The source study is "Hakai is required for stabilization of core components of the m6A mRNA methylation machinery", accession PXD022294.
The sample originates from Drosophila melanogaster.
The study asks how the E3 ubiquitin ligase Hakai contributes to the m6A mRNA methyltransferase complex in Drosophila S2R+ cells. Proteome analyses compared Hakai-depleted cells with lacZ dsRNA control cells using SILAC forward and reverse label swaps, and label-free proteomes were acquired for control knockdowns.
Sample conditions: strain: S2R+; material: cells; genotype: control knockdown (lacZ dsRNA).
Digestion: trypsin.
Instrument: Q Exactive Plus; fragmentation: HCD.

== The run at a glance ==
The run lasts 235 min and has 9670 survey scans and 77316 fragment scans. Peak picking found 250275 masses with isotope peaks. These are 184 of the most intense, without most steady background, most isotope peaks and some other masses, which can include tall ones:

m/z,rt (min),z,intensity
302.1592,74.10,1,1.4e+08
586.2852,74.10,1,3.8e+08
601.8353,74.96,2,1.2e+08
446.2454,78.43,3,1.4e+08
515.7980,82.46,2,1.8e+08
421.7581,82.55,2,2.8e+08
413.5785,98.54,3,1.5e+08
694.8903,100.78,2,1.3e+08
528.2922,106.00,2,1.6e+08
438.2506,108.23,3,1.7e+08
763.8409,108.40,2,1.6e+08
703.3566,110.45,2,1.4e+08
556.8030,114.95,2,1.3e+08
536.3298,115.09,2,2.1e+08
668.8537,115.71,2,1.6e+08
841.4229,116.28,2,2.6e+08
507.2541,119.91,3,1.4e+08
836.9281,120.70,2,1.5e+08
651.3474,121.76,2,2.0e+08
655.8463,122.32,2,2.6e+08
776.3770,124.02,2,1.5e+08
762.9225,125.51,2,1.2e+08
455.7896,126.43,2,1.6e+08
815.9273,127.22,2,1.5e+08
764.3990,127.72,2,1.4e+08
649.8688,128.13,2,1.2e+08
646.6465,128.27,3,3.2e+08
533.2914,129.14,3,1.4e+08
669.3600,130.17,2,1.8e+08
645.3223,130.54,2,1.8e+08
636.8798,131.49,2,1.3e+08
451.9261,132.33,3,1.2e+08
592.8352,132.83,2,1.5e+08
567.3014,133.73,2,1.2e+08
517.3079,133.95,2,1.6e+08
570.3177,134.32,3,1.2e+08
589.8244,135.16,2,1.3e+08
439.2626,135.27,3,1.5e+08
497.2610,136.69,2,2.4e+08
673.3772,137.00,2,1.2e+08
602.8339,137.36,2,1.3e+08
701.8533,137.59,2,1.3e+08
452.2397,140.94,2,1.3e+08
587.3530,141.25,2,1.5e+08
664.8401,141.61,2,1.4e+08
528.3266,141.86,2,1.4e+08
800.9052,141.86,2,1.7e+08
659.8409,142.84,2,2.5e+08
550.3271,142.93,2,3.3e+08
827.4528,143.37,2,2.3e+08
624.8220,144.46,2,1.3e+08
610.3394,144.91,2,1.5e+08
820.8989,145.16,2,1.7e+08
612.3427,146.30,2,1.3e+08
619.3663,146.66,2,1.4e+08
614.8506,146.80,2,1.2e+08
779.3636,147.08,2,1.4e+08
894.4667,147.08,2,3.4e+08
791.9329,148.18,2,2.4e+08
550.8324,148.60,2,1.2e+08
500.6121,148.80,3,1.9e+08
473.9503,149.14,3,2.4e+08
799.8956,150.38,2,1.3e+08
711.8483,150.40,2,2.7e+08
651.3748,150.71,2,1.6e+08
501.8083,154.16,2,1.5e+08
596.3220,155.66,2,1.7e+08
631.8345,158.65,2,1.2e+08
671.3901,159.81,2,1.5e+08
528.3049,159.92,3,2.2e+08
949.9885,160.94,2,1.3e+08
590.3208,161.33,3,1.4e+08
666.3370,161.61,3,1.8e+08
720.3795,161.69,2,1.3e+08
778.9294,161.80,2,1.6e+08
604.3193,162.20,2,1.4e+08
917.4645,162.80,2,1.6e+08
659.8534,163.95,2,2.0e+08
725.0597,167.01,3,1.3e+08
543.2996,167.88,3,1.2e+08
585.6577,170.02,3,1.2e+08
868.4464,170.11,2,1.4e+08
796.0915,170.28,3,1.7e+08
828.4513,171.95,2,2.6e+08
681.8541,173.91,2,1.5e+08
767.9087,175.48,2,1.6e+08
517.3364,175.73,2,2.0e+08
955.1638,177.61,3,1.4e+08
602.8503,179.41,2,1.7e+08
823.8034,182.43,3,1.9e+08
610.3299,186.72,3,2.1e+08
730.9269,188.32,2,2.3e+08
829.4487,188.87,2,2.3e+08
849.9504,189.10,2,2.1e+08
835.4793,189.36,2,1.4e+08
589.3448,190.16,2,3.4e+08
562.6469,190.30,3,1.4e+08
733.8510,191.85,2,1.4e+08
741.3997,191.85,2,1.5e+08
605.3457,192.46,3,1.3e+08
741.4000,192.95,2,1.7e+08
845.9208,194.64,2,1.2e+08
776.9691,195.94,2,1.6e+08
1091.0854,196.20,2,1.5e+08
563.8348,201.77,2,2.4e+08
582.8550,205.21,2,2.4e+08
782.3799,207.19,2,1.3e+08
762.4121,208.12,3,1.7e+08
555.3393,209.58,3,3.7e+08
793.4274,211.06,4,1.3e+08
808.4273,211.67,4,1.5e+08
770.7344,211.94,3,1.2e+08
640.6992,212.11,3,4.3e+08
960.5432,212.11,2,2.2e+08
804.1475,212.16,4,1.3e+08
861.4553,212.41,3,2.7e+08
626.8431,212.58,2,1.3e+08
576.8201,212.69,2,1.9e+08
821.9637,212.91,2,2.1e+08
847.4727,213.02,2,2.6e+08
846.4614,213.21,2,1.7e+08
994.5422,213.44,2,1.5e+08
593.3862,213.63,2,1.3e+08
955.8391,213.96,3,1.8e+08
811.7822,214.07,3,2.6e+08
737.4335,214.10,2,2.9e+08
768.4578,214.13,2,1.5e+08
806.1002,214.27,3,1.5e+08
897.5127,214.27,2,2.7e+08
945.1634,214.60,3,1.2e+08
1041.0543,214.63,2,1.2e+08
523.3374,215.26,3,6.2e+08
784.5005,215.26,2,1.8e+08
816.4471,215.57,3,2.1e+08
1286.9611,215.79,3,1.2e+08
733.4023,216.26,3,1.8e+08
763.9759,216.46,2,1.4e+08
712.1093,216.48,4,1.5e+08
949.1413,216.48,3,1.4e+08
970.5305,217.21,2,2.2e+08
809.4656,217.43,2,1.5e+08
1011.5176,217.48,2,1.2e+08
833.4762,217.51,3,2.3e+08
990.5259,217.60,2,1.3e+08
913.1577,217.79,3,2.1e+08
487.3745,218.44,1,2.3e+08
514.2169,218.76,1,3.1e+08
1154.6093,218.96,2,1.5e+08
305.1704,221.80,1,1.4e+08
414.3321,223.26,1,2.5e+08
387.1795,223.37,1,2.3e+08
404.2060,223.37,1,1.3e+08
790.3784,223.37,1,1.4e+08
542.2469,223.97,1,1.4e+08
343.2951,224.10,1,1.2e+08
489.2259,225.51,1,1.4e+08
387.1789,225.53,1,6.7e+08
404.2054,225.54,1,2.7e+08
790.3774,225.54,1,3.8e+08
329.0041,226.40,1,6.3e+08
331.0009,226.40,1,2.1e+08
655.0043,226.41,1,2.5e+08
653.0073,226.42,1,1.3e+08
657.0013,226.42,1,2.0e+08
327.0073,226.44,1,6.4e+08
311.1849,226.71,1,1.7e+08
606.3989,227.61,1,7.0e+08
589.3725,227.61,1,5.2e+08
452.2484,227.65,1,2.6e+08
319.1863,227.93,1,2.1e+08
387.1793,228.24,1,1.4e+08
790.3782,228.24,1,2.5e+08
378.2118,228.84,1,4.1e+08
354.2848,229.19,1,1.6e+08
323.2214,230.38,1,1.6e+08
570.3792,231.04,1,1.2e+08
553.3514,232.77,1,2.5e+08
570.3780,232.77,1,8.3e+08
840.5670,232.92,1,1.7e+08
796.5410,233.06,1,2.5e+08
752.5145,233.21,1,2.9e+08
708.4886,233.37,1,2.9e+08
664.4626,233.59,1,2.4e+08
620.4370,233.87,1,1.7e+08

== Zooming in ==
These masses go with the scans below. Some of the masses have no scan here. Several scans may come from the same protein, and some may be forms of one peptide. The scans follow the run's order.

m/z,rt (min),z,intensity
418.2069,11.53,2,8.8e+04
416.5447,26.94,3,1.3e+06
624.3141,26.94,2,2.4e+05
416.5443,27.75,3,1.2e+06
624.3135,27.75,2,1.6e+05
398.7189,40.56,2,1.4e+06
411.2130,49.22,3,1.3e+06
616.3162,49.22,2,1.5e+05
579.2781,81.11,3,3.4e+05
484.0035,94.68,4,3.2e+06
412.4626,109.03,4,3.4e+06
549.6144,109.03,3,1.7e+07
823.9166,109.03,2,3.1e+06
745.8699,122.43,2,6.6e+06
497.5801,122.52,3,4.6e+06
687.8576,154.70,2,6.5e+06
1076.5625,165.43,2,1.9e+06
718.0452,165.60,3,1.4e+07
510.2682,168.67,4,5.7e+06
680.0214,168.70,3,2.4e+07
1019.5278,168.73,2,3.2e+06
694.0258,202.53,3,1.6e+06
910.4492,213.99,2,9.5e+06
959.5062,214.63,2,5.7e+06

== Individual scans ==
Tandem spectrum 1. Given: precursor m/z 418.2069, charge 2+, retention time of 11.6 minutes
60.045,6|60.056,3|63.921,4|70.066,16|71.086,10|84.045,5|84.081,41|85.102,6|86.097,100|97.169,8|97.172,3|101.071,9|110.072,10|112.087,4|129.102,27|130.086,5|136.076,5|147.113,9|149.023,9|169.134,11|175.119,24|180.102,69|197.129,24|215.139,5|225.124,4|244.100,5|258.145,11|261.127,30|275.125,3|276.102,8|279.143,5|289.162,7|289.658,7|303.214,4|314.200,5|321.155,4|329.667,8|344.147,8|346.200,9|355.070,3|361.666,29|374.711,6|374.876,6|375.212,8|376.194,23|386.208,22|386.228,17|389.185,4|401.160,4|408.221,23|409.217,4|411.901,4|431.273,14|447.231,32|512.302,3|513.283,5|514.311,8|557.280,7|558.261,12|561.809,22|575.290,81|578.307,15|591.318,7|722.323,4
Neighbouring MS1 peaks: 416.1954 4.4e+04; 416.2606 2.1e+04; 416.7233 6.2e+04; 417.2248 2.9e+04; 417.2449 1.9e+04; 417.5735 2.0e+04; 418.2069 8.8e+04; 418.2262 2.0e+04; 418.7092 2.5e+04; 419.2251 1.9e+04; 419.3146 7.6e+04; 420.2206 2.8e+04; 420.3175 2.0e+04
Candidates:
  LM[+15.9949]QASGGR | 99%
Fragment assignments: 60.045 is imm. S, 84.045 is imm. Q-NH3, 86.097 is imm. L/I, 101.071 is imm. Q, 112.087 is imm. R-NH3, 175.119 is y1+, 197.129 is b2-CH4SO+, 261.127 is b2+, 276.102 is int. M[+15.9949]Q, 279.143 is y6-H2O++, 289.162 is y3+, 329.667 is y7-CH4SO++, 361.666 is y7++, 376.194 is y4+, 386.208 is prec-CH4SO++, 389.185 is b3+, 447.231 is y5+, 557.280 is y6-H2O+, 558.261 is y6-NH3+, 575.290 is y6+, 722.323 is y7+

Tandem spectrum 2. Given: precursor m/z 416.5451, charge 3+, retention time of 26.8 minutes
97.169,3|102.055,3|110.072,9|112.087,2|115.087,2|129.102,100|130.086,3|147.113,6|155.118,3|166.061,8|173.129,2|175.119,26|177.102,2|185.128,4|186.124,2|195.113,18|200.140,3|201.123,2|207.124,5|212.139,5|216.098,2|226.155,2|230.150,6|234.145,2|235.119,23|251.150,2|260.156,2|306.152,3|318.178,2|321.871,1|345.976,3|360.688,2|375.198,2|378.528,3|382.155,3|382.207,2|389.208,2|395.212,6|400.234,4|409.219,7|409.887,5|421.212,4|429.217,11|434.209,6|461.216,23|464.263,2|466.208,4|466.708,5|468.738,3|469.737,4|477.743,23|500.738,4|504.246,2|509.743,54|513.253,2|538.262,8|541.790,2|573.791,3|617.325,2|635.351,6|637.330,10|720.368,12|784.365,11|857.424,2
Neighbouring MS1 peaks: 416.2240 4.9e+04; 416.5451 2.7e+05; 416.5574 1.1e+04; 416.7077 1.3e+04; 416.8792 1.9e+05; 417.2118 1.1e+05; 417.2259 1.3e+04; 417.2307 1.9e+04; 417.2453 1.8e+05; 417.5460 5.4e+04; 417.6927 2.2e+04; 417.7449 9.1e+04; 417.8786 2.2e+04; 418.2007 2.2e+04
Candidates:
  TKPHM[+15.9949]VESFR | 99%
Fragment assignments: 102.055 is imm. E, 110.072 is imm. H, 112.087 is imm. R-NH3, 175.119 is y1+, 212.139 is b2-H2O+, 230.150 is b2+, 306.152 is b5++, 382.155 is int. PHM[+15.9949], 395.212 is prec-CH4SO+++, 409.219 is y3+, 429.217 is y7-CH4SO++, 461.216 is y7++, 464.263 is b4+, 477.743 is y8-CH4SO++, 500.738 is y8-H2O++, 509.743 is y8++, 538.262 is y4+, 541.790 is y9-CH4SO++, 573.791 is y9++, 637.330 is y5+, 720.368 is y6-CH4SO+, 784.365 is y6+, 857.424 is y7-CH4SO+

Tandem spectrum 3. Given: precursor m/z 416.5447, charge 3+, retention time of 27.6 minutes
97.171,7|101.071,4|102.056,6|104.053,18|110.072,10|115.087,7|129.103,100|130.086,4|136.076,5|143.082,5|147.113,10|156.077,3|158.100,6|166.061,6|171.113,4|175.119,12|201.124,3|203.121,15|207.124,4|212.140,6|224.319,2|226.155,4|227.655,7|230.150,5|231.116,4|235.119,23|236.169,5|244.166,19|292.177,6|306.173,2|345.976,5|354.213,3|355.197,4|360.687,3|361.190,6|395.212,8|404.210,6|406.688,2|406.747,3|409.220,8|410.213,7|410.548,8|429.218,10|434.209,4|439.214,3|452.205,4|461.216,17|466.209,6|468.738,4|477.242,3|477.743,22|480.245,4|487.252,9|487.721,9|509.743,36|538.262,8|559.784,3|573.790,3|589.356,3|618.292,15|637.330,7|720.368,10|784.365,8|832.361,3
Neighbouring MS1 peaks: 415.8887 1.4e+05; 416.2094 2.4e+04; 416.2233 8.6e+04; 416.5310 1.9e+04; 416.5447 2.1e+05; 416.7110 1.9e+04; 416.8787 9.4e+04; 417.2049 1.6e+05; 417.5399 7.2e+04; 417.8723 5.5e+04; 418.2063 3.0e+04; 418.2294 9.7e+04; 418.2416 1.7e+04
Same precursor as scan 2. The peaks in common include that scan's y1+, y3+, y4+, y5+, y6+, y7++, y8++ and y9++.
Candidates:
  TKPHM[+15.9949]VESFR | 99%
Fragment assignments: 102.056 is imm. E, 104.053 is imm. M, 110.072 is imm. H, 175.119 is y1+, 212.140 is b2-H2O+, 230.150 is b2+, 395.212 is prec-CH4SO+++, 409.220 is y3+, 429.218 is y7-CH4SO++, 461.216 is y7++, 477.743 is y8-CH4SO++, 509.743 is y8++, 538.262 is y4+, 573.790 is y9++, 637.330 is y5+, 720.368 is y6-CH4SO+, 784.365 is y6+

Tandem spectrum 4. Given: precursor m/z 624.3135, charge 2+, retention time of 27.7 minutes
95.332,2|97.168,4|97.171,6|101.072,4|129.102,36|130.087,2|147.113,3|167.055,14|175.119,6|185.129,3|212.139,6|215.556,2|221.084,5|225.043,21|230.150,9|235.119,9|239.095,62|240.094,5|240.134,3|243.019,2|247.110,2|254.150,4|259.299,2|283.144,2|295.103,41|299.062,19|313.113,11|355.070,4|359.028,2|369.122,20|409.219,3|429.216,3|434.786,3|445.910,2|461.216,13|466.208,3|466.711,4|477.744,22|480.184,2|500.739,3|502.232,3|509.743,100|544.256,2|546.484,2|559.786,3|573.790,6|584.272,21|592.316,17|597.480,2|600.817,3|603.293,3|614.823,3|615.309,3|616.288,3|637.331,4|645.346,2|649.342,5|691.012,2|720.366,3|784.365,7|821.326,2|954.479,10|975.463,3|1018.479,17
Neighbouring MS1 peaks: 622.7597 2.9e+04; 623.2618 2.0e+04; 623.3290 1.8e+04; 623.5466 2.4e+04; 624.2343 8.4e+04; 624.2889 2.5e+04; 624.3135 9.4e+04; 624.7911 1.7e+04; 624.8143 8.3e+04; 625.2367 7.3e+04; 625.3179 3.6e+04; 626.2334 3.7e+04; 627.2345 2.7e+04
Same neutral mass as scan 3, at another charge and at about the same time. The peaks in common include that scan's b2+, y1+, y3+, y5+, y6+, y7++, y8++ and y9++.
Candidates:
  TKPHM[+15.9949]VESFR | 99%
Fragment assignments: 175.119 is y1+, 212.139 is b2-H2O+, 230.150 is b2+, 409.219 is y3+, 429.216 is y7-CH4SO++, 461.216 is y7++, 477.744 is y8-CH4SO++, 500.739 is y8-H2O++, 509.743 is y8++, 573.790 is y9++, 592.316 is prec-CH4SO++, 615.309 is prec-H2O++, 637.331 is y5+, 720.366 is y6-CH4SO+, 784.365 is y6+, 954.479 is y8-CH4SO+, 1018.479 is y8+

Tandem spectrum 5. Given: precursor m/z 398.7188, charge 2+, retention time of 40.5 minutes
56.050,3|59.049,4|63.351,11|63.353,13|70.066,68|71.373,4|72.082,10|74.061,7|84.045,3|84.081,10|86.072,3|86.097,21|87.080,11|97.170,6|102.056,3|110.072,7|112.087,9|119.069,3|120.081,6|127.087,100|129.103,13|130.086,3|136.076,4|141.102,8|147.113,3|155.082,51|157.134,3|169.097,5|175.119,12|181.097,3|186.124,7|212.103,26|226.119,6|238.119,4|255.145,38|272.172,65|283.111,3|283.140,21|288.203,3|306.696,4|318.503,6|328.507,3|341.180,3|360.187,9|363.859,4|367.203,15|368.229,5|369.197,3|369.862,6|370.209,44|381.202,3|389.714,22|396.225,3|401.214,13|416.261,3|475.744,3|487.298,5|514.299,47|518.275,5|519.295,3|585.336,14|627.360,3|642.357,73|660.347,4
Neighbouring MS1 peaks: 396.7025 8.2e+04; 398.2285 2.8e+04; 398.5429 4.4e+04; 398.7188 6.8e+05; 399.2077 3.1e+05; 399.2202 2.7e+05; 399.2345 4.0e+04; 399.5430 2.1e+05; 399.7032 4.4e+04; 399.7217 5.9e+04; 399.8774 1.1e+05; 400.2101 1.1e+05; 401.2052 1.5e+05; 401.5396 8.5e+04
Candidates:
  GPGALEPR | 99%
Fragment assignments: 70.066 is imm. P, 84.045 is imm. E-H2O, 86.097 is imm. L/I, 102.056 is imm. E, 112.087 is imm. R-NH3, 127.087 is a2+, 155.082 is b2+, 175.119 is y1+, 212.103 is b3+, 226.119 is int. PGA, 255.145 is y2-NH3+, 272.172 is y2+, 283.140 is b4+, 368.229 is a5+, 370.209 is y7++, 389.714 is prec-H2O++, 396.225 is b5+, 401.214 is y3+, 514.299 is y4+, 585.336 is y5+, 642.357 is y6+

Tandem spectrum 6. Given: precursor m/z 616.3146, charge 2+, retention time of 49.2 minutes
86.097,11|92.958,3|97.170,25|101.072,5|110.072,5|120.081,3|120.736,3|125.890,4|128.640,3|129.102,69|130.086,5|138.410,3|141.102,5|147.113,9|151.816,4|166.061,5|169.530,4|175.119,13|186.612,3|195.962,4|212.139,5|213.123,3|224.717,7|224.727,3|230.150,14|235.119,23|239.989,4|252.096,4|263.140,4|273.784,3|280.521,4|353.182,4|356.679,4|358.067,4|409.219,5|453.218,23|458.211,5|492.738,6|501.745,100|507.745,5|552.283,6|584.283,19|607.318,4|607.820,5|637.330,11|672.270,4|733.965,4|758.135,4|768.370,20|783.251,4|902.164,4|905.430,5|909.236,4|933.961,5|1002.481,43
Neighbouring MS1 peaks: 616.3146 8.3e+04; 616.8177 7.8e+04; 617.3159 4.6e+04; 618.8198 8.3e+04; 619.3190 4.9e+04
Relative to scan 3, the neutral mass is about 16.00 Da lighter. The peaks in common include scan 3's b2+, y1+, y3+ and y5+. Moved by the same mass, divided by the ion's charge: scan 3's y6+ to 768.370, y7++ to 453.218, y8++ to 501.745.
Candidates:
  TKPHMVESFR | 99%
Fragment assignments: 110.072 is imm. H, 120.081 is imm. F, 175.119 is y1+, 212.139 is b2-H2O+, 213.123 is b2-NH3+, 230.150 is b2+, 235.119 is int. PH, 409.219 is y3+, 453.218 is y7++, 492.738 is y8-H2O++, 501.745 is y8++, 637.330 is y5+, 768.370 is y6+, 905.430 is y7+, 1002.481 is y8+

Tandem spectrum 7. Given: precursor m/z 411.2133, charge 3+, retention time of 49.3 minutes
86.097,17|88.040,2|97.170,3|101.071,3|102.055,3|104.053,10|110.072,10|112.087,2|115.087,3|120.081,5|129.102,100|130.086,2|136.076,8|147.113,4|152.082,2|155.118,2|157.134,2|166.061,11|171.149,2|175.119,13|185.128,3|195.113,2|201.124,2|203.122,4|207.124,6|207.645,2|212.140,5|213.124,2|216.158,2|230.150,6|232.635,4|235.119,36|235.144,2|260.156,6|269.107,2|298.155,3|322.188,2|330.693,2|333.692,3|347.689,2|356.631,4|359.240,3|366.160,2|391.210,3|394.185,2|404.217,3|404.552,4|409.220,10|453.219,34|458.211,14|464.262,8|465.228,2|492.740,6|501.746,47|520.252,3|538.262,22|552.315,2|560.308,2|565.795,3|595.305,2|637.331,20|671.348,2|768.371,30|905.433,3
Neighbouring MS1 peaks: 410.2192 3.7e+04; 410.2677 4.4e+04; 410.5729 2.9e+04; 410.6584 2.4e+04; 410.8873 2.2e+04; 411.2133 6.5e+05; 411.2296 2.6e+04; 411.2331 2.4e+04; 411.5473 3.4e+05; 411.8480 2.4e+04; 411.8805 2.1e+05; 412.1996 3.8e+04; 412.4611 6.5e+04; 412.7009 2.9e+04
The same neutral mass as scan 6, at another charge and at about the same time. Shared peaks include scan 6's b2+, y1+, y3+, y5+, y6+, y7+, y7++ and y8++.
Candidates:
  TKPHMVESFR | 99%
Fragment assignments: 102.055 is imm. E, 104.053 is imm. M, 110.072 is imm. H, 112.087 is imm. R-NH3, 120.081 is imm. F, 175.119 is y1+, 207.124 is int. PH-CO, 212.140 is b2-H2O+, 213.124 is b2-NH3+, 230.150 is b2+, 232.635 is b4++, 235.119 is int. PH, 269.107 is int. HM, 298.155 is b5++, 322.188 is y2+, 347.689 is b6++, 366.160 is int. PHM, 391.210 is y3-H2O+, 409.220 is y3+, 453.219 is y7++, 464.262 is b4+, 465.228 is int. PHMV, 492.740 is y8-H2O++, 501.746 is y8++, 520.252 is y4-H2O+, 538.262 is y4+, 565.795 is y9++, 595.305 is b5+, 637.331 is y5+, 768.371 is y6+, 905.433 is y7+

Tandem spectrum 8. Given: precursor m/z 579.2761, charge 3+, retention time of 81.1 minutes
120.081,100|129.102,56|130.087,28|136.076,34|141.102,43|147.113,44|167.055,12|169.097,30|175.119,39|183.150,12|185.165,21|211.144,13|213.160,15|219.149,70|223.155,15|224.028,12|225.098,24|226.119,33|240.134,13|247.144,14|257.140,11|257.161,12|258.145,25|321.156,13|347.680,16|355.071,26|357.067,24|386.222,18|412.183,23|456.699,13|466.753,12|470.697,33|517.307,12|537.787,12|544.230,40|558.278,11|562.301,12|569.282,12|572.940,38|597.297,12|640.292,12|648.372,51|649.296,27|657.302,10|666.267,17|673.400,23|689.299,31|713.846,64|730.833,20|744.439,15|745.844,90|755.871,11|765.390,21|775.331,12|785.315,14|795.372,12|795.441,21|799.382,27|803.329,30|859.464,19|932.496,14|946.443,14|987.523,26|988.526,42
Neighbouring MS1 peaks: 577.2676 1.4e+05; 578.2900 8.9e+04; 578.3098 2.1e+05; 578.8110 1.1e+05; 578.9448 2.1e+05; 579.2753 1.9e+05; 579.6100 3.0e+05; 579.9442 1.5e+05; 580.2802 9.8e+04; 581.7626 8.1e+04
Candidates:
  HSGGC[+125.0477]VHHFPLYQK via the M+1 peak | 99%
Fragment assignments: 120.081 is imm. F, 129.102 is y1-H2O+, 130.087 is y1-NH3+, 136.076 is imm. Y, 147.113 is y1+, 225.098 is b2+, 257.161 is y2-H2O+, 258.145 is y2-NH3+, 466.753 is y7++, 470.697 is b8++, 544.230 is b9++, 572.940 is prec-H2O+++, 640.292 is b11-H2O++, 648.372 is y5+, 649.296 is b11++, 666.267 is b6+, 730.833 is b12++, 755.871 is y12++, 775.331 is a7+, 785.315 is b7-H2O+, 795.441 is y6+, 799.382 is y13++, 803.329 is b7+, 932.496 is y7+

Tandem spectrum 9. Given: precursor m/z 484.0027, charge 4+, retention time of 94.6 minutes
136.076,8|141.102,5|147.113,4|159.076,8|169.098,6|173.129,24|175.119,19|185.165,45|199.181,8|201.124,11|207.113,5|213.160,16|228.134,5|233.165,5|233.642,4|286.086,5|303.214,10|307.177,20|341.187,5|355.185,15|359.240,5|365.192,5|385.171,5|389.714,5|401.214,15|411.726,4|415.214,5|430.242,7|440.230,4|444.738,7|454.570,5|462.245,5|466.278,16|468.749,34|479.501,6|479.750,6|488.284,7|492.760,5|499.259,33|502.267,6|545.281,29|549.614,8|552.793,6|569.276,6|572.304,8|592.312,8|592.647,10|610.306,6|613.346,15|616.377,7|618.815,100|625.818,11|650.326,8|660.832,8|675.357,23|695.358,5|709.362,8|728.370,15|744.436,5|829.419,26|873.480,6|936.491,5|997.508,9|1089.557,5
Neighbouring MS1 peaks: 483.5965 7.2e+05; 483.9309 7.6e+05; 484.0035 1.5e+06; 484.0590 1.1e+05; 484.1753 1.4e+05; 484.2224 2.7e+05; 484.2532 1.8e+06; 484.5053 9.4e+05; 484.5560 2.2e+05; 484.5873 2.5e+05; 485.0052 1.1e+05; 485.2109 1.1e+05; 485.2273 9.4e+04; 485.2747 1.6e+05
Candidates:
  SAKDVAHLNPATDFYKR | 99%
Fragment assignments: 136.076 is imm. Y, 141.102 is int. PA-CO, 159.076 is b2+, 169.098 is int. PA, 175.119 is y1+, 228.134 is int. LN, 233.642 is y3++, 303.214 is y2+, 307.177 is y4++, 355.185 is b7++, 365.192 is int. HLN, 385.171 is b4-NH3+, 411.726 is b8++, 415.214 is y6++, 454.570 is y11+++, 462.245 is y16++++, 466.278 is y3+, 468.749 is b9++, 479.501 is prec-H2O++++, 479.750 is prec-NH3++++, 499.259 is y8++, 549.614 is y14+++, 552.793 is b11++, 572.304 is b6+, 592.312 is y15+++, 592.647 is y15+++ M+1, 613.346 is y4+, 660.832 is b13++, 709.362 is b7+, 728.370 is y5+, 829.419 is y6+, 936.491 is b9+, 997.508 is y8+

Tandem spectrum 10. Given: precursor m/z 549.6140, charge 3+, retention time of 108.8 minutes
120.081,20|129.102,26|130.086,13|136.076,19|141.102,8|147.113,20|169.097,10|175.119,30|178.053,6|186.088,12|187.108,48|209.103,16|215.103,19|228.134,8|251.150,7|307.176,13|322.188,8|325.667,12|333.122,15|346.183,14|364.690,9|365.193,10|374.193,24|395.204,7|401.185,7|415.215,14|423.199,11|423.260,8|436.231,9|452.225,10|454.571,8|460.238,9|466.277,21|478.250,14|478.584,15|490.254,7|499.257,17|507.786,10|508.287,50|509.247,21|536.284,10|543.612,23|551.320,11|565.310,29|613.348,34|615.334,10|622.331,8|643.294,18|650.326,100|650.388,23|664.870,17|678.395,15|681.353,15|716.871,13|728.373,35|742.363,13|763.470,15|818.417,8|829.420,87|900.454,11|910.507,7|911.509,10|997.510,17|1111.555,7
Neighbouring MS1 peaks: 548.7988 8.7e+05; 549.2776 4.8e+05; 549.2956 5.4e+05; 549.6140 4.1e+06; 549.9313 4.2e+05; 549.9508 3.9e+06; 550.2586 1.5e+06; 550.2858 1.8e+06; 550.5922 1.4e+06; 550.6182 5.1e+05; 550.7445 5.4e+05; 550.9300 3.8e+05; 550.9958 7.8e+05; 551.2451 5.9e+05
Compared with scan 9, this peptide measures about 286.16 Da lighter. Shared peaks include that scan's y4+, y4++, y5+, y6+, y6++, y8+, y8++ and y11+++. Shifted by that mass, divided by the ion's charge: that scan's b7+ to 423.199 (b4+ here), b9+ to 650.326 (b6+ here), b9++ to 325.667 (b6++ here).
Candidates:
  DVAHLNPATDFYKR | 99%
Fragment assignments: 120.081 is imm. F, 136.076 is imm. Y, 141.102 is int. PA-CO, 169.097 is int. PA, 175.119 is y1+, 187.108 is a2+, 209.103 is int. AH, 215.103 is b2+, 228.134 is int. LN, 251.150 is int. HL, 307.176 is y4++, 322.188 is int. AHL, 325.667 is b6++, 364.690 is y5++, 365.193 is int. HLN, 374.193 is b7++, 395.204 is a4+, 415.215 is y6++, 423.199 is b4+, 436.231 is int. AHLN, 454.571 is y11+++, 460.238 is b9++, 466.277 is y3+, 478.250 is y12+++, 478.584 is y12+++ M+1, 490.254 is y8-H2O++, 499.257 is y8++, 508.287 is a5+, 536.284 is b5+, 543.612 is prec-H2O+++, 613.348 is y4+, 622.331 is a6+, 650.326 is b6+, 681.353 is y11++, 716.871 is y12++, 728.373 is y5+, 818.417 is b8+, 829.420 is y6+, 900.454 is y7+, 997.510 is y8+, 1111.555 is y9+
Probably co-isolated: ANM[+15.9949]IVQYLK, charge 2, m/z 548.30; its peaks: 147.113 is y1+, 186.088 is b2+, 333.122 is b3+, 423.260 is y3+, 551.320 is y4+, 650.388 is y5+, 763.470 is y6+, 910.507 is y7+

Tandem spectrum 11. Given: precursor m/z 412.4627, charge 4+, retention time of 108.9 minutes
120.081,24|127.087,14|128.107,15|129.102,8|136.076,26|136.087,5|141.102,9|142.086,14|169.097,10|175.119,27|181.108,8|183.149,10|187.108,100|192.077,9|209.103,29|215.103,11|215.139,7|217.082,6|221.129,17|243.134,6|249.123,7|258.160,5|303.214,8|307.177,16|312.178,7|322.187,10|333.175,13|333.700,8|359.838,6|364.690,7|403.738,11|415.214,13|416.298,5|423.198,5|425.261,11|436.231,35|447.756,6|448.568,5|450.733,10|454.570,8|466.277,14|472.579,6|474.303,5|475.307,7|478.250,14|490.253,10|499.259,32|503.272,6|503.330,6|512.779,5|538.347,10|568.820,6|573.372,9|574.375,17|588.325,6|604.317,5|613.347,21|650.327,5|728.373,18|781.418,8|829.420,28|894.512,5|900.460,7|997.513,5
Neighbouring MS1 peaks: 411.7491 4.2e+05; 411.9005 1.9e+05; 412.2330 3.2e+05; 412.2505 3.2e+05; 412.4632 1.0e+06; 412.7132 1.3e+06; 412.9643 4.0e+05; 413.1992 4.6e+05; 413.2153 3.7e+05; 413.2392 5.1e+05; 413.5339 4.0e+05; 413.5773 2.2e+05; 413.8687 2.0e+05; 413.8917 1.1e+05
Same neutral mass as scan 10, at another charge and at about the same time. The peaks in common include scan 10's y5++, y6+, y6++, y7+, y8+, y8++, y11+++ and y12+++.
Candidates:
  DVAHLNPATDFYKR | 99%
Fragment assignments: 120.081 is imm. F, 136.076 is imm. Y, 141.102 is int. PA-CO, 169.097 is int. PA, 175.119 is y1+, 181.108 is int. AH-CO, 187.108 is a2+, 209.103 is int. AH, 215.103 is b2+, 217.082 is int. TD, 303.214 is y2+, 307.177 is y4++, 322.187 is int. AHL, 333.175 is y8+++, 364.690 is y5++, 415.214 is y6++, 423.198 is b4+, 436.231 is int. AHLN, 450.733 is y7++, 454.570 is y11+++, 466.277 is y3+, 478.250 is y12+++, 490.253 is y8-H2O++, 499.259 is y8++, 613.347 is y4+, 650.327 is b6+, 728.373 is y5+, 829.420 is y6+, 900.460 is y7+, 997.513 is y8+

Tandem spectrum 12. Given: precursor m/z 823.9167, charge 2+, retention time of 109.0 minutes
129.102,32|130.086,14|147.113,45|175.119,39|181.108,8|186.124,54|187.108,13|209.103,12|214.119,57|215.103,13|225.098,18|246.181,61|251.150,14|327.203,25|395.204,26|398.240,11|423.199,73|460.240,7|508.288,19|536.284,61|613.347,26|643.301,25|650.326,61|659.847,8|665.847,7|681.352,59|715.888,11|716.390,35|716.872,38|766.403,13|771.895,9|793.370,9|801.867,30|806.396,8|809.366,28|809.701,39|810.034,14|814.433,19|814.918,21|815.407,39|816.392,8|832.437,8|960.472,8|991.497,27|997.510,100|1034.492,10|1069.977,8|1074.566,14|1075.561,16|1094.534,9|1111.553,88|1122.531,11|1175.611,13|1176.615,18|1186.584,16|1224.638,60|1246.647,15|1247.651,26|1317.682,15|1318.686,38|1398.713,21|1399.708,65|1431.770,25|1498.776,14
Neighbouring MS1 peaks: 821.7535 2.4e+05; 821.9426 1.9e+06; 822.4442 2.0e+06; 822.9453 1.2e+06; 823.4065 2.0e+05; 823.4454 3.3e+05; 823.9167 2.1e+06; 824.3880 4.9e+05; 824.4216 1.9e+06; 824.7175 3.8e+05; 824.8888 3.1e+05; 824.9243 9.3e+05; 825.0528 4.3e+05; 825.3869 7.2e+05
The same neutral mass as scan 10, at another charge and at about the same time. Recurring here: that scan's b6+, b9++, y1+, y4+, y8+, y9+, y11++ and y12++.
Candidates:
  DVAHLNPATDFYKR | 99%
Fragment assignments: 175.119 is y1+, 181.108 is int. AH-CO, 187.108 is a2+, 209.103 is int. AH, 215.103 is b2+, 251.150 is int. HL, 395.204 is a4+, 423.199 is b4+, 460.240 is b9++, 508.288 is a5+, 536.284 is b5+, 613.347 is y4+, 650.326 is b6+, 681.352 is y11++, 716.872 is y12++, 766.403 is y13++, 814.918 is prec-H2O++, 815.407 is prec-NH3++, 997.510 is y8+, 1034.492 is b10+, 1094.534 is y9-NH3+, 1111.553 is y9+, 1224.638 is y10+

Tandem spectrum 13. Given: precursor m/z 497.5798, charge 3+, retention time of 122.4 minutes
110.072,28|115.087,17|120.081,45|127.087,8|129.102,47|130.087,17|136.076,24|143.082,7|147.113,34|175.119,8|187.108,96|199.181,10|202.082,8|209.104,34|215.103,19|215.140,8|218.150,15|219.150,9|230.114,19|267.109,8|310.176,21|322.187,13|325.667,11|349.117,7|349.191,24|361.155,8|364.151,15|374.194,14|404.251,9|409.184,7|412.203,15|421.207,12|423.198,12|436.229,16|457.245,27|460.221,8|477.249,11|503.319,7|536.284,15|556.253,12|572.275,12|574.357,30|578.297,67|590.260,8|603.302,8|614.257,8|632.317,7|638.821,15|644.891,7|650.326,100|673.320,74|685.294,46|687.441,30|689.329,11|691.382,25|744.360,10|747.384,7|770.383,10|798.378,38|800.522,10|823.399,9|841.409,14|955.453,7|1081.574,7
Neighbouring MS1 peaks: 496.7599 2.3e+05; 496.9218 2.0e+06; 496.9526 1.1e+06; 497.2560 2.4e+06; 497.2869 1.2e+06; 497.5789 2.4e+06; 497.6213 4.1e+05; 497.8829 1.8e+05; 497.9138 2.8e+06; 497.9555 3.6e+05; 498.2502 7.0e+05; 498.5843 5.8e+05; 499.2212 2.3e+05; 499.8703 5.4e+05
Compared with scan 12, this peptide measures about 156.10 Da lighter. Shared peaks include that scan's b2+, b4+, b5+ and b6+. Shifted by that mass, divided by the ion's charge: scan 12's y4+ to 457.245 (y3+ here), y8+ to 841.409 (y7+ here), y9+ to 955.453 (y8+ here), y11++ to 603.302 (y10++ here), y12++ to 638.821 (y11++ here).
Candidates:
  DVAHLNPATDFYK | 99%
Fragment assignments: 110.072 is imm. H, 120.081 is imm. F, 129.102 is y1-H2O+, 130.087 is y1-NH3+, 136.076 is imm. Y, 147.113 is y1+, 187.108 is a2+, 209.104 is int. AH, 215.103 is b2+, 310.176 is y2+, 322.187 is int. AHL, 325.667 is b6++, 364.151 is int. TDF, 374.194 is b7++, 412.203 is y7-H2O++, 421.207 is y7++, 423.198 is b4+, 436.229 is int. AHLN, 457.245 is y3+, 536.284 is b5+, 572.275 is y4+, 603.302 is y10++, 632.317 is b6-H2O+, 638.821 is y11++, 650.326 is b6+, 673.320 is y5+, 744.360 is y6+, 747.384 is b7+, 823.399 is y7-H2O+, 841.409 is y7+, 955.453 is y8+

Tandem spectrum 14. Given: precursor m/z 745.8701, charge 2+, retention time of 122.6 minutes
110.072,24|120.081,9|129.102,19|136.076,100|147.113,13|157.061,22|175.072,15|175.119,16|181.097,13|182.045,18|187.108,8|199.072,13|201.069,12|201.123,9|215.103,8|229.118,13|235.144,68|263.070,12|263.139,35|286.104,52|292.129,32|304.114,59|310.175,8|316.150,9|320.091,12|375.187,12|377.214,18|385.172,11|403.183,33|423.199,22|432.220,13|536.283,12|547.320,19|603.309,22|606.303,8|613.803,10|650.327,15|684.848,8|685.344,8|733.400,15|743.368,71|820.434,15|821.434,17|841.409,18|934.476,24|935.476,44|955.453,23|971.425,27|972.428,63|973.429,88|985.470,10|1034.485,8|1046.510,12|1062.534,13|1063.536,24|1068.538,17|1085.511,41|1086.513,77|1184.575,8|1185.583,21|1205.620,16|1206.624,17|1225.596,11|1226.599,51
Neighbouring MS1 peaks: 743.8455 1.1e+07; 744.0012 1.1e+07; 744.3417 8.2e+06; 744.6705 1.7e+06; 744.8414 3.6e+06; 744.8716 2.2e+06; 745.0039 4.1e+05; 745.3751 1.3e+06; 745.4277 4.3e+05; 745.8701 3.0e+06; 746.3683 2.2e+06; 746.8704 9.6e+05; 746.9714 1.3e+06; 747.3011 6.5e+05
The same neutral mass as scan 13, in a different charge state and at about the same time. Shared peaks include scan 13's b2+, b4+, b5+, b6+, y1+, y2+, y7+ and y8+.
Candidates:
  DVAHLNPATDFYK | 99%
Fragment assignments: 110.072 is imm. H, 120.081 is imm. F, 129.102 is y1-H2O+, 136.076 is imm. Y, 147.113 is y1+, 187.108 is a2+, 215.103 is b2+, 310.175 is y2+, 385.172 is int. PATD, 423.199 is b4+, 536.283 is b5+, 650.327 is b6+, 841.409 is y7+, 955.453 is y8+, 1034.485 is b10+, 1068.538 is y9+
Probably co-isolated: YVYQNSWGITTR, charge 2, m/z 744.37; its peaks: 175.119 is y1+, 263.139 is b2+, 377.214 is y3+, 547.320 is y5+, 733.400 is y6+, 820.434 is y7+, 934.476 is y8+, 1062.534 is y9+, 1225.596 is y10+

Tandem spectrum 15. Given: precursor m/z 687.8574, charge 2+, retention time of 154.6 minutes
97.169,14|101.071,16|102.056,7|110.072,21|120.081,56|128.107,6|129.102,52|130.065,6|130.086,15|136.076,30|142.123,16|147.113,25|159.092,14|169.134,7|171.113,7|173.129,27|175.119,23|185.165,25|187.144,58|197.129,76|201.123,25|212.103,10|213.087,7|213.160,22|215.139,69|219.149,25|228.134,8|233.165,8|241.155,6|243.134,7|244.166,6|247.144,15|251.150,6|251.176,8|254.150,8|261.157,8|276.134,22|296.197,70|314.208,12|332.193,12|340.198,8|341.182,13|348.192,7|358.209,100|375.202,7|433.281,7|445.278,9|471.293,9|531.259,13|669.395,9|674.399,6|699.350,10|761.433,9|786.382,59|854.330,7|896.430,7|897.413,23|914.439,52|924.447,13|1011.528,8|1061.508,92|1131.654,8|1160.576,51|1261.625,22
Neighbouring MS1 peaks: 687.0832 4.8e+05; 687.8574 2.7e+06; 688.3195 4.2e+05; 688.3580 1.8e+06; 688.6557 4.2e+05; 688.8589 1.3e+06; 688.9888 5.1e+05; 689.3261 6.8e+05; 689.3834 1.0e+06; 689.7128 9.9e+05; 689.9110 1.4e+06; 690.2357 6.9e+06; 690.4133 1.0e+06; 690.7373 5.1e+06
Candidates:
  ITVFQSC[+125.0477]LPNK | 99%
Fragment assignments: 101.071 is imm. Q, 120.081 is imm. F, 129.102 is y1-H2O+, 130.086 is y1-NH3+, 147.113 is y1+, 173.129 is int. TV-CO, 187.144 is a2+, 197.129 is b2-H2O+, 201.123 is int. TV, 212.103 is int. PN, 215.139 is b2+, 219.149 is int. VF-CO, 247.144 is int. VF, 261.157 is y2+, 276.134 is int. FQ, 296.197 is b3-H2O+, 314.208 is b3+, 340.198 is y3-H2O+, 341.182 is y3-NH3+, 348.192 is int. TVF, 358.209 is y3+, 375.202 is int. VFQ, 471.293 is y4+, 531.259 is y8++, 699.350 is y5+, 786.382 is y6+, 896.430 is y7-H2O+, 897.413 is y7-NH3+, 914.439 is y7+, 1061.508 is y8+, 1160.576 is y9+, 1261.625 is y10+

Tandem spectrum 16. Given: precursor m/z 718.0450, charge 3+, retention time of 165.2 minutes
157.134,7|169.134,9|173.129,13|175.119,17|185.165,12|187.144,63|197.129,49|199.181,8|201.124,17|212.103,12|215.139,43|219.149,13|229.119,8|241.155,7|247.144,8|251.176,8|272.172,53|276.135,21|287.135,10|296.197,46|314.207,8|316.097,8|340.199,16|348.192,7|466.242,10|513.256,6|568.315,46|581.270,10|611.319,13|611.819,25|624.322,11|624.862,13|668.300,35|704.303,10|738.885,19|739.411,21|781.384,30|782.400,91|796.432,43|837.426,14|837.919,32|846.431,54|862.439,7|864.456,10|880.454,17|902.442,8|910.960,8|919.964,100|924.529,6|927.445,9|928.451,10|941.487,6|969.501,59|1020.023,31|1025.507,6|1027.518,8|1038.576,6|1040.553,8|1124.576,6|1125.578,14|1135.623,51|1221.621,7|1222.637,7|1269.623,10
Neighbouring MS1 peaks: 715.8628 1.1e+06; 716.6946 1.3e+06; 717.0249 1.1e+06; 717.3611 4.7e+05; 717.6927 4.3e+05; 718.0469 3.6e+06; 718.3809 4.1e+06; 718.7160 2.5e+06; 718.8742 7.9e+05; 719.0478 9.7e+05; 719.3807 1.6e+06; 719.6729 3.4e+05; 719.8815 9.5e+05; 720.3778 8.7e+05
Against scan 15, this peptide measures about 777.41 Da heavier. The peaks in common include that scan's b2+ and b3+. Shifted by that mass, divided by the ion's charge: scan 15's y1+ to 924.529 (y9+ here), y2+ to 1038.576 (y10+ here), y3+ to 1135.623 (y11+ here), y8++ to 919.964 (y16++ here).
Candidates:
  ITVFQSC[+125.0477]LPNKGPGALEPR | 99%
Fragment assignments: 173.129 is int. TV-CO, 175.119 is y1+, 187.144 is a2+, 197.129 is b2-H2O+, 201.124 is int. TV, 212.103 is int. PN, 215.139 is b2+, 219.149 is int. VF-CO, 247.144 is int. VF, 272.172 is y2+, 276.135 is int. FQ, 296.197 is b3-H2O+, 314.207 is b3+, 316.097 is int. SC[+125.0477], 340.199 is int. PNK, 348.192 is int. TVF, 568.315 is y11++, 624.862 is y12++, 738.885 is y13++, 739.411 is y7+, 782.400 is y14++, 796.432 is y8+, 837.426 is y15-H2O++, 837.919 is y15-NH3++, 846.431 is y15++, 910.960 is y16-H2O++, 919.964 is y16++, 924.529 is y9+, 969.501 is y17++, 1020.023 is y18++, 1038.576 is y10+, 1135.623 is y11+

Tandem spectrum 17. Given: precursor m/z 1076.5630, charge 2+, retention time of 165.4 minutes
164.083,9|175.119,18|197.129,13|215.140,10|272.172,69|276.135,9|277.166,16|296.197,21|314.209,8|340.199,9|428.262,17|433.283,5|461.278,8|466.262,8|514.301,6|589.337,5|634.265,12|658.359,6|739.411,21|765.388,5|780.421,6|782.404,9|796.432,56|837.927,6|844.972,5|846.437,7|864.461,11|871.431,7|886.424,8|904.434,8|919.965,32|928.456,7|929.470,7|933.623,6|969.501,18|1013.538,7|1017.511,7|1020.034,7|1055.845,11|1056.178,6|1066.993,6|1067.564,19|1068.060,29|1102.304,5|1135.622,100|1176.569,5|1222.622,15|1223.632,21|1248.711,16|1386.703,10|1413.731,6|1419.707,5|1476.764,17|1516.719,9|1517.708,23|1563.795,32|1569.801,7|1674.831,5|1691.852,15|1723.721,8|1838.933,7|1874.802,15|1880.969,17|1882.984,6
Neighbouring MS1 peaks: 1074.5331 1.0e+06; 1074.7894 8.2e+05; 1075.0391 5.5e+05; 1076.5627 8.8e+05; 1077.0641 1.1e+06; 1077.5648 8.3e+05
The same neutral mass as scan 16, in a different charge state and at about the same time. The peaks in common include that scan's y7+, y8+, y11+, y14++, y15++, y16++, y17++ and y18++.
Candidates:
  ITVFQSC[+125.0477]LPNKGPGALEPR | 99%
Fragment assignments: 175.119 is y1+, 197.129 is b2-H2O+, 215.140 is b2+, 272.172 is y2+, 276.135 is int. FQ, 296.197 is b3-H2O+, 314.209 is b3+, 340.199 is int. PNK, 433.283 is a4+, 461.278 is b4+, 514.301 is y4+, 589.337 is b5+, 658.359 is b6-H2O+, 739.411 is y7+, 782.404 is y14++, 796.432 is y8+, 837.927 is y15-NH3++, 846.437 is y15++, 886.424 is b7-H2O+, 904.434 is b7+, 919.965 is y16++, 969.501 is y17++, 1017.511 is b8+, 1020.034 is y18++, 1067.564 is prec-H2O++, 1068.060 is prec-NH3++, 1135.622 is y11+, 1248.711 is y12+, 1413.731 is b12+, 1476.764 is y13+, 1563.795 is y14+, 1674.831 is y15-NH3+, 1691.852 is y15+, 1838.933 is y16+, 1880.969 is b17+

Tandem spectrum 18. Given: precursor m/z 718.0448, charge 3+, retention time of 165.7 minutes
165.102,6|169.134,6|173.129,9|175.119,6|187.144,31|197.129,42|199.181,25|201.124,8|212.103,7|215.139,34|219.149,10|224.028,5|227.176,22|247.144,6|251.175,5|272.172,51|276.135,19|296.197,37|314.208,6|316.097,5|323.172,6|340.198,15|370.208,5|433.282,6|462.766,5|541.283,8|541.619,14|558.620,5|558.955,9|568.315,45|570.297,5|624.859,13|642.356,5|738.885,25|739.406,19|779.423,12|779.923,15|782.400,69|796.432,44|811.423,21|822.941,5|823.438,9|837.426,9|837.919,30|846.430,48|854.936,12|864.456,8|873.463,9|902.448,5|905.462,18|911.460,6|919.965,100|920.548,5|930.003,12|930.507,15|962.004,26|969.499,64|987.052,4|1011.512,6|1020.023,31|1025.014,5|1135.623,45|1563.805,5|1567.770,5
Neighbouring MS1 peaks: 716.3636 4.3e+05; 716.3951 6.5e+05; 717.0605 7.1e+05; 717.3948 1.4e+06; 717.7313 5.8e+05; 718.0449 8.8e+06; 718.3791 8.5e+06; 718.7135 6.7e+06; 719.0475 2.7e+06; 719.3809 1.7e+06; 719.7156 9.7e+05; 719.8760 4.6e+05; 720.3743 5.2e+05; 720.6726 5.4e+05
The same precursor as scan 16 and at about the same time. The peaks in common include that scan's y11++, y12++, y13++, y14++, y15++, y16++, y17++ and y18++.
Candidates:
  ITVFQSC[+125.0477]LPNKGPGALEPR | 99%
Fragment assignments: 173.129 is int. TV-CO, 175.119 is y1+, 187.144 is a2+, 197.129 is b2-H2O+, 201.124 is int. TV, 212.103 is int. PN, 215.139 is b2+, 219.149 is int. VF-CO, 247.144 is int. VF, 272.172 is y2+, 276.135 is int. FQ, 296.197 is b3-H2O+, 314.208 is b3+, 316.097 is int. SC[+125.0477], 340.198 is int. PNK, 370.208 is y7++, 462.766 is y9++, 568.315 is y11++, 624.859 is y12++, 642.356 is y6+, 738.885 is y13++, 739.406 is y7+, 782.400 is y14++, 796.432 is y8+, 837.426 is y15-H2O++, 837.919 is y15-NH3++, 846.430 is y15++, 919.965 is y16++, 969.499 is y17++, 1011.512 is y18-NH3++, 1020.023 is y18++, 1135.623 is y11+, 1563.805 is y14+

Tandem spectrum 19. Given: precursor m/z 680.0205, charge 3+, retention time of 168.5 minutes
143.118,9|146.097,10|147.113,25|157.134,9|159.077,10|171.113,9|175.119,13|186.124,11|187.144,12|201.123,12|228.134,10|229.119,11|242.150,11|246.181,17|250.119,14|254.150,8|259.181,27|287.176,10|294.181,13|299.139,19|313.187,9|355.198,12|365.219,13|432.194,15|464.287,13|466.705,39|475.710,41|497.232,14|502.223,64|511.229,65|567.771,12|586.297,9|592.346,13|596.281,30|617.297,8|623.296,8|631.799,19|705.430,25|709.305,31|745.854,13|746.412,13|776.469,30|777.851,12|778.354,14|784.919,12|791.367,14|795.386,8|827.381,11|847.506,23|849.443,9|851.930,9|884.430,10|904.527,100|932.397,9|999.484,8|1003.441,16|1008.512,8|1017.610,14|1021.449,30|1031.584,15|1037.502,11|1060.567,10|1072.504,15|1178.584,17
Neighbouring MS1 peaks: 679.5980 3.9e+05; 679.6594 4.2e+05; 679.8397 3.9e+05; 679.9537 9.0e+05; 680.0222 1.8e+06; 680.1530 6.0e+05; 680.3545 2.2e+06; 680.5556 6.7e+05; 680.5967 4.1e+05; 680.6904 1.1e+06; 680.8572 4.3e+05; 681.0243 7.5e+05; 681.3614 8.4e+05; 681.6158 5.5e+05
Candidates:
  FAHTHDPGSALGAALQVAFK | 99%
Fragment assignments: 143.118 is int. LG-CO, 147.113 is y1+, 159.077 is int. SA, 171.113 is int. LG, 228.134 is int. QV, 242.150 is int. LQ, 294.181 is y2+, 313.187 is int. ALQ, 365.219 is y3+, 432.194 is b8++, 464.287 is y4+, 466.705 is b9-H2O++, 475.710 is b9++, 502.223 is b10-H2O++, 511.229 is b10++, 567.771 is b11++, 592.346 is y5+, 596.281 is b12++, 631.799 is b13++, 705.430 is y6+, 709.305 is b6+, 776.469 is y7+, 847.506 is y8+, 904.527 is y9+, 932.397 is b9-H2O+, 1003.441 is b10-H2O+, 1017.610 is y10+, 1021.449 is b10+

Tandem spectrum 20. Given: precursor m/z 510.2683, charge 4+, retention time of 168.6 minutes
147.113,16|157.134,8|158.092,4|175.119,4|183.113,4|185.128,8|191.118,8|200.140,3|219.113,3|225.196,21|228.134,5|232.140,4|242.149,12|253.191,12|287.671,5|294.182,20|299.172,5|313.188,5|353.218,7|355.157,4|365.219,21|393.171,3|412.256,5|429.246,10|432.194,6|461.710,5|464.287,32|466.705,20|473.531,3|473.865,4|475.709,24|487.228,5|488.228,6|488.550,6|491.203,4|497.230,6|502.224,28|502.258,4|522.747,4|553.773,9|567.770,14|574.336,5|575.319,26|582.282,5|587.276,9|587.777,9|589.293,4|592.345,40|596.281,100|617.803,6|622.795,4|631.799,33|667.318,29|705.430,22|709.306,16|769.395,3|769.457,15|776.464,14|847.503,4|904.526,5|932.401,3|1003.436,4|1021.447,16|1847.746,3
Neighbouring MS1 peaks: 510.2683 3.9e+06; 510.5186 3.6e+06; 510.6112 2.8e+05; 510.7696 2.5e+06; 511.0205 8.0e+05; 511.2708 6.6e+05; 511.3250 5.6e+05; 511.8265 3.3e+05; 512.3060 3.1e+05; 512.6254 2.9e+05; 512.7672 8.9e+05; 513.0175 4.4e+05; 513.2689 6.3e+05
The same neutral mass as scan 19, in a different charge state and at about the same time. Recurring here: that scan's y2+, y3+, y4+, y5+, y6+, y7+, y8+ and y9+.
Candidates:
  FAHTHDPGSALGAALQVAFK | 99%
Fragment assignments: 147.113 is y1+, 157.134 is int. AL-CO, 183.113 is y3++, 185.128 is int. AL, 191.118 is a2+, 200.140 is int. QV-CO, 219.113 is b2+, 228.134 is int. QV, 242.149 is int. LQ, 294.182 is y2+, 299.172 is int. QVA, 313.188 is int. ALQ, 353.218 is y6++, 355.157 is b6++, 365.219 is y3+, 412.256 is int. ALQV, 432.194 is b8++, 464.287 is y4+, 466.705 is b9-H2O++, 475.709 is b9++, 491.203 is int. HTHD, 502.224 is b10-H2O++, 567.770 is b11++, 575.319 is y5-NH3+, 587.276 is b12-H2O++, 587.777 is b12-H2O++ M+1, 592.345 is y5+, 596.281 is b12++, 622.795 is b13-H2O++, 631.799 is b13++, 667.318 is b14++, 705.430 is y6+, 709.306 is b6+, 776.464 is y7+, 847.503 is y8+, 904.526 is y9+, 932.401 is b9-H2O+, 1003.436 is b10-H2O+, 1021.447 is b10+

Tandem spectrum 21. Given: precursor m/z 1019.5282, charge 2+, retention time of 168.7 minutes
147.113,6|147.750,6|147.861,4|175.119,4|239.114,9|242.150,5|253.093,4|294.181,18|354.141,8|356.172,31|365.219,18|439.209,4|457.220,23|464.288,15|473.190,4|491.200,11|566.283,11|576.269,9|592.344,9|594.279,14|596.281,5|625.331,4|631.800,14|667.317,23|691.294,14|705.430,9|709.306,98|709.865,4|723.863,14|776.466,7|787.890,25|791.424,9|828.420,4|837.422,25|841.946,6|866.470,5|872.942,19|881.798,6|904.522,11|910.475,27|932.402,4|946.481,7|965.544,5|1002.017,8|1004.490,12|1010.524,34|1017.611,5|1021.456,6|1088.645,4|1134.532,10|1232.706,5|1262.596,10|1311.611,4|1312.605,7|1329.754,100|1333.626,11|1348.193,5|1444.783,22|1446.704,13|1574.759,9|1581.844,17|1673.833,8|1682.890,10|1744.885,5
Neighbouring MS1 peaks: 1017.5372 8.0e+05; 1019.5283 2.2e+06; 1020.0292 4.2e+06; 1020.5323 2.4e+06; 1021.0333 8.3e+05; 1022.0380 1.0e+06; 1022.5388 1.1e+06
Same neutral mass as scan 19, in a different charge state and at about the same time. The peaks in common include scan 19's y2+, y3+, y4+, y5+, y6+, y7+, y9+ and y10+.
Candidates:
  FAHTHDPGSALGAALQVAFK | 99%
Fragment assignments: 147.113 is y1+, 239.114 is int. HT, 242.150 is int. LQ, 253.093 is int. HD, 294.181 is y2+, 354.141 is int. THD, 356.172 is b3+, 365.219 is y3+, 439.209 is b4-H2O+, 457.220 is b4+, 464.288 is y4+, 491.200 is int. HTHD, 566.283 is a5+, 576.269 is b5-H2O+, 592.344 is y5+, 594.279 is b5+, 596.281 is b12++, 631.800 is b13++, 667.317 is b14++, 691.294 is b6-H2O+, 705.430 is y6+, 709.306 is b6+, 723.863 is b15++, 776.466 is y7+, 787.890 is b16++, 791.424 is y16++, 828.420 is b17-H2O++, 837.422 is b17++, 841.946 is y17++, 872.942 is b18++, 904.522 is y9+, 910.475 is y18++, 932.402 is b9-H2O+, 946.481 is b19++, 1010.524 is prec-H2O++, 1017.611 is y10+, 1021.456 is b10+, 1088.645 is y11+, 1134.532 is b11+, 1232.706 is y13+, 1262.596 is b13+, 1329.754 is y14+, 1333.626 is b14+, 1444.783 is y15+, 1446.704 is b15+, 1574.759 is b16+, 1581.844 is y16+, 1673.833 is b17+, 1682.890 is y17+, 1744.885 is b18+

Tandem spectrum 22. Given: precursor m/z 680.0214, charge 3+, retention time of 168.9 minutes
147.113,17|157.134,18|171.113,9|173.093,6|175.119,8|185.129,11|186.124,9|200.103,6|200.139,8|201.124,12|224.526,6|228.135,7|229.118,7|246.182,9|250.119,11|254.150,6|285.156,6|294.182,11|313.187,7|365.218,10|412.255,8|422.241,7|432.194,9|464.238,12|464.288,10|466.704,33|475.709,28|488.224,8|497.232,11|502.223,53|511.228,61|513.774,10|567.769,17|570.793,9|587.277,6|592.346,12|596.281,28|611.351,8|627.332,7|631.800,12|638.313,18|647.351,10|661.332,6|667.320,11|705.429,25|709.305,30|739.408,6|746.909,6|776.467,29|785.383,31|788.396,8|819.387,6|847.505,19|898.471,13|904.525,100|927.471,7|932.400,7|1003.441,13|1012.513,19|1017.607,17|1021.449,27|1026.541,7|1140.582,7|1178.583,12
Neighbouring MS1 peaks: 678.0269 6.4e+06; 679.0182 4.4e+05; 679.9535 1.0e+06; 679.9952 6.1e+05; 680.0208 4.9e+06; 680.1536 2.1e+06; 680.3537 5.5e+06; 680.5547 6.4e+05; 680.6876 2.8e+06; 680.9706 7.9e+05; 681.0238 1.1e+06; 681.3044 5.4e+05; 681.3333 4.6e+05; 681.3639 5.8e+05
Same neutral mass as scan 21, in a different charge state and at about the same time. Shared peaks include that scan's y2+, y3+, y4+, y5+, y6+, y7+, y9+ and y10+.
Candidates:
  FAHTHDPGSALGAALQVAFK | 99%
Fragment assignments: 147.113 is y1+, 157.134 is int. AL-CO, 171.113 is int. LG, 185.129 is int. AL, 200.103 is int. GAA, 200.139 is int. QV-CO, 228.135 is int. QV, 294.182 is y2+, 313.187 is int. ALQ, 365.218 is y3+, 412.255 is int. ALQV, 432.194 is b8++, 464.288 is y4+, 466.704 is b9-H2O++, 475.709 is b9++, 502.223 is b10-H2O++, 511.228 is b10++, 567.769 is b11++, 587.277 is b12-H2O++, 592.346 is y5+, 596.281 is b12++, 631.800 is b13++, 667.320 is b14++, 705.429 is y6+, 709.305 is b6+, 776.467 is y7+, 847.505 is y8+, 904.525 is y9+, 932.400 is b9-H2O+, 1003.441 is b10-H2O+, 1017.607 is y10+, 1021.449 is b10+

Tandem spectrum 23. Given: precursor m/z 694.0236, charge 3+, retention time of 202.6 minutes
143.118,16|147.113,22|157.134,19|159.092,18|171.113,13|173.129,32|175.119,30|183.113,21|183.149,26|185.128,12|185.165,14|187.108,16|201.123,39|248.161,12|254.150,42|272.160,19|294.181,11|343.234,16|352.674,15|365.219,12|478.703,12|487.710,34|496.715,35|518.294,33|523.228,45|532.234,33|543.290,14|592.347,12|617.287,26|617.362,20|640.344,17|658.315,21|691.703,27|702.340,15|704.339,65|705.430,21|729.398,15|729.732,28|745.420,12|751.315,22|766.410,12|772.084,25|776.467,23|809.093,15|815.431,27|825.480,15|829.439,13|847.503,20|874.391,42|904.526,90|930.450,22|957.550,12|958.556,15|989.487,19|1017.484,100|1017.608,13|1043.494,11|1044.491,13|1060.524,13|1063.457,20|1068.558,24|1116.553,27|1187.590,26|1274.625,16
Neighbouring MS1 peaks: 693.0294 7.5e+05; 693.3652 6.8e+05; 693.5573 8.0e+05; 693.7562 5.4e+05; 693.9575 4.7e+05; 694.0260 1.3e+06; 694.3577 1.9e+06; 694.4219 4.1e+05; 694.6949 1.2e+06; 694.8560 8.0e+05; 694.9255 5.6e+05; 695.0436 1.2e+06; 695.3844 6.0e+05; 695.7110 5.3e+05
Against scan 20, the neutral mass is about 42.00 Da heavier. Recurring here: that scan's y2+, y3+, y3++, y5+, y6+, y7+, y8+ and y9+. Moved by the same mass, divided by the ion's charge: that scan's b6+ to 751.315, b9++ to 496.715, b10+ to 1063.457, b12++ to 617.287.
Candidates:
  [+42.0106]-FAHTHDPGSALGAALQVAFK | 65%
Fragment assignments: 147.113 is y1+, 183.113 is y3++, 254.150 is int. SAL-H2O, 272.160 is int. SAL, 294.181 is y2+, 365.219 is y3+, 487.710 is b9-H2O++, 496.715 is b9++, 523.228 is b10-H2O++, 532.234 is b10++, 592.347 is y5+, 617.287 is b12++, 705.430 is y6+, 751.315 is b6+, 776.467 is y7+, 847.503 is y8+, 904.526 is y9+, 1017.608 is y10+, 1063.457 is b10+

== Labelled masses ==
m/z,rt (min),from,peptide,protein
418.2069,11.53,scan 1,LM[+15.9949]QASGGR,Sec24AB
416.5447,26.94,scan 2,TKPHM[+15.9949]VESFR,Sec24AB
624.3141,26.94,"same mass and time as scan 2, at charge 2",TKPHM[+15.9949]VESFR,Sec24AB
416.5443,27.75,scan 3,TKPHM[+15.9949]VESFR,Sec24AB
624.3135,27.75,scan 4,TKPHM[+15.9949]VESFR,Sec24AB
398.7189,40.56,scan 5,GPGALEPR,Sec24AB
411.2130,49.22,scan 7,TKPHMVESFR,Sec24AB
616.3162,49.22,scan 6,TKPHMVESFR,Sec24AB
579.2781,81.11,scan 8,HSGGC[+125.0477]VHHFPLYQK via the M+1 peak,Sec24AB
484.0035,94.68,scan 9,SAKDVAHLNPATDFYKR,Sec24AB
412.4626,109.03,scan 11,DVAHLNPATDFYKR,Sec24AB
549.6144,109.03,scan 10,DVAHLNPATDFYKR,Sec24AB
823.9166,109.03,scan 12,DVAHLNPATDFYKR,Sec24AB
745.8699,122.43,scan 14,DVAHLNPATDFYK,Sec24AB
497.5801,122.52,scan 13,DVAHLNPATDFYK,Sec24AB
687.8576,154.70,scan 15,ITVFQSC[+125.0477]LPNK,Sec24AB
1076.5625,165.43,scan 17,ITVFQSC[+125.0477]LPNKGPGALEPR,Sec24AB
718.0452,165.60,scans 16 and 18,ITVFQSC[+125.0477]LPNKGPGALEPR,Sec24AB
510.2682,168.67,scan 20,FAHTHDPGSALGAALQVAFK,Sec24AB
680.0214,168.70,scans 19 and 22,FAHTHDPGSALGAALQVAFK,Sec24AB
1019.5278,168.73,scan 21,FAHTHDPGSALGAALQVAFK,Sec24AB
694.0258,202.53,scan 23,[+42.0106]-FAHTHDPGSALGAALQVAFK (uncertain),"Sec24AB, if the peptide is right"
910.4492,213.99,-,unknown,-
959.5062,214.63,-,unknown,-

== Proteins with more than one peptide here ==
- Scans 1, 2, 3, 4, 5, 6, 7, 8, 9, 10, 11, 12, 13, 14, 15, 16, 17, 18, 19, 20, 21 and 22: 10 peptides of Secretory 24AB, isoform A (Sec24AB, A1Z813). These scans cover residues 687-733, 740-756 and 789-812 of its 1184 residues. Scan 23 may belong here too.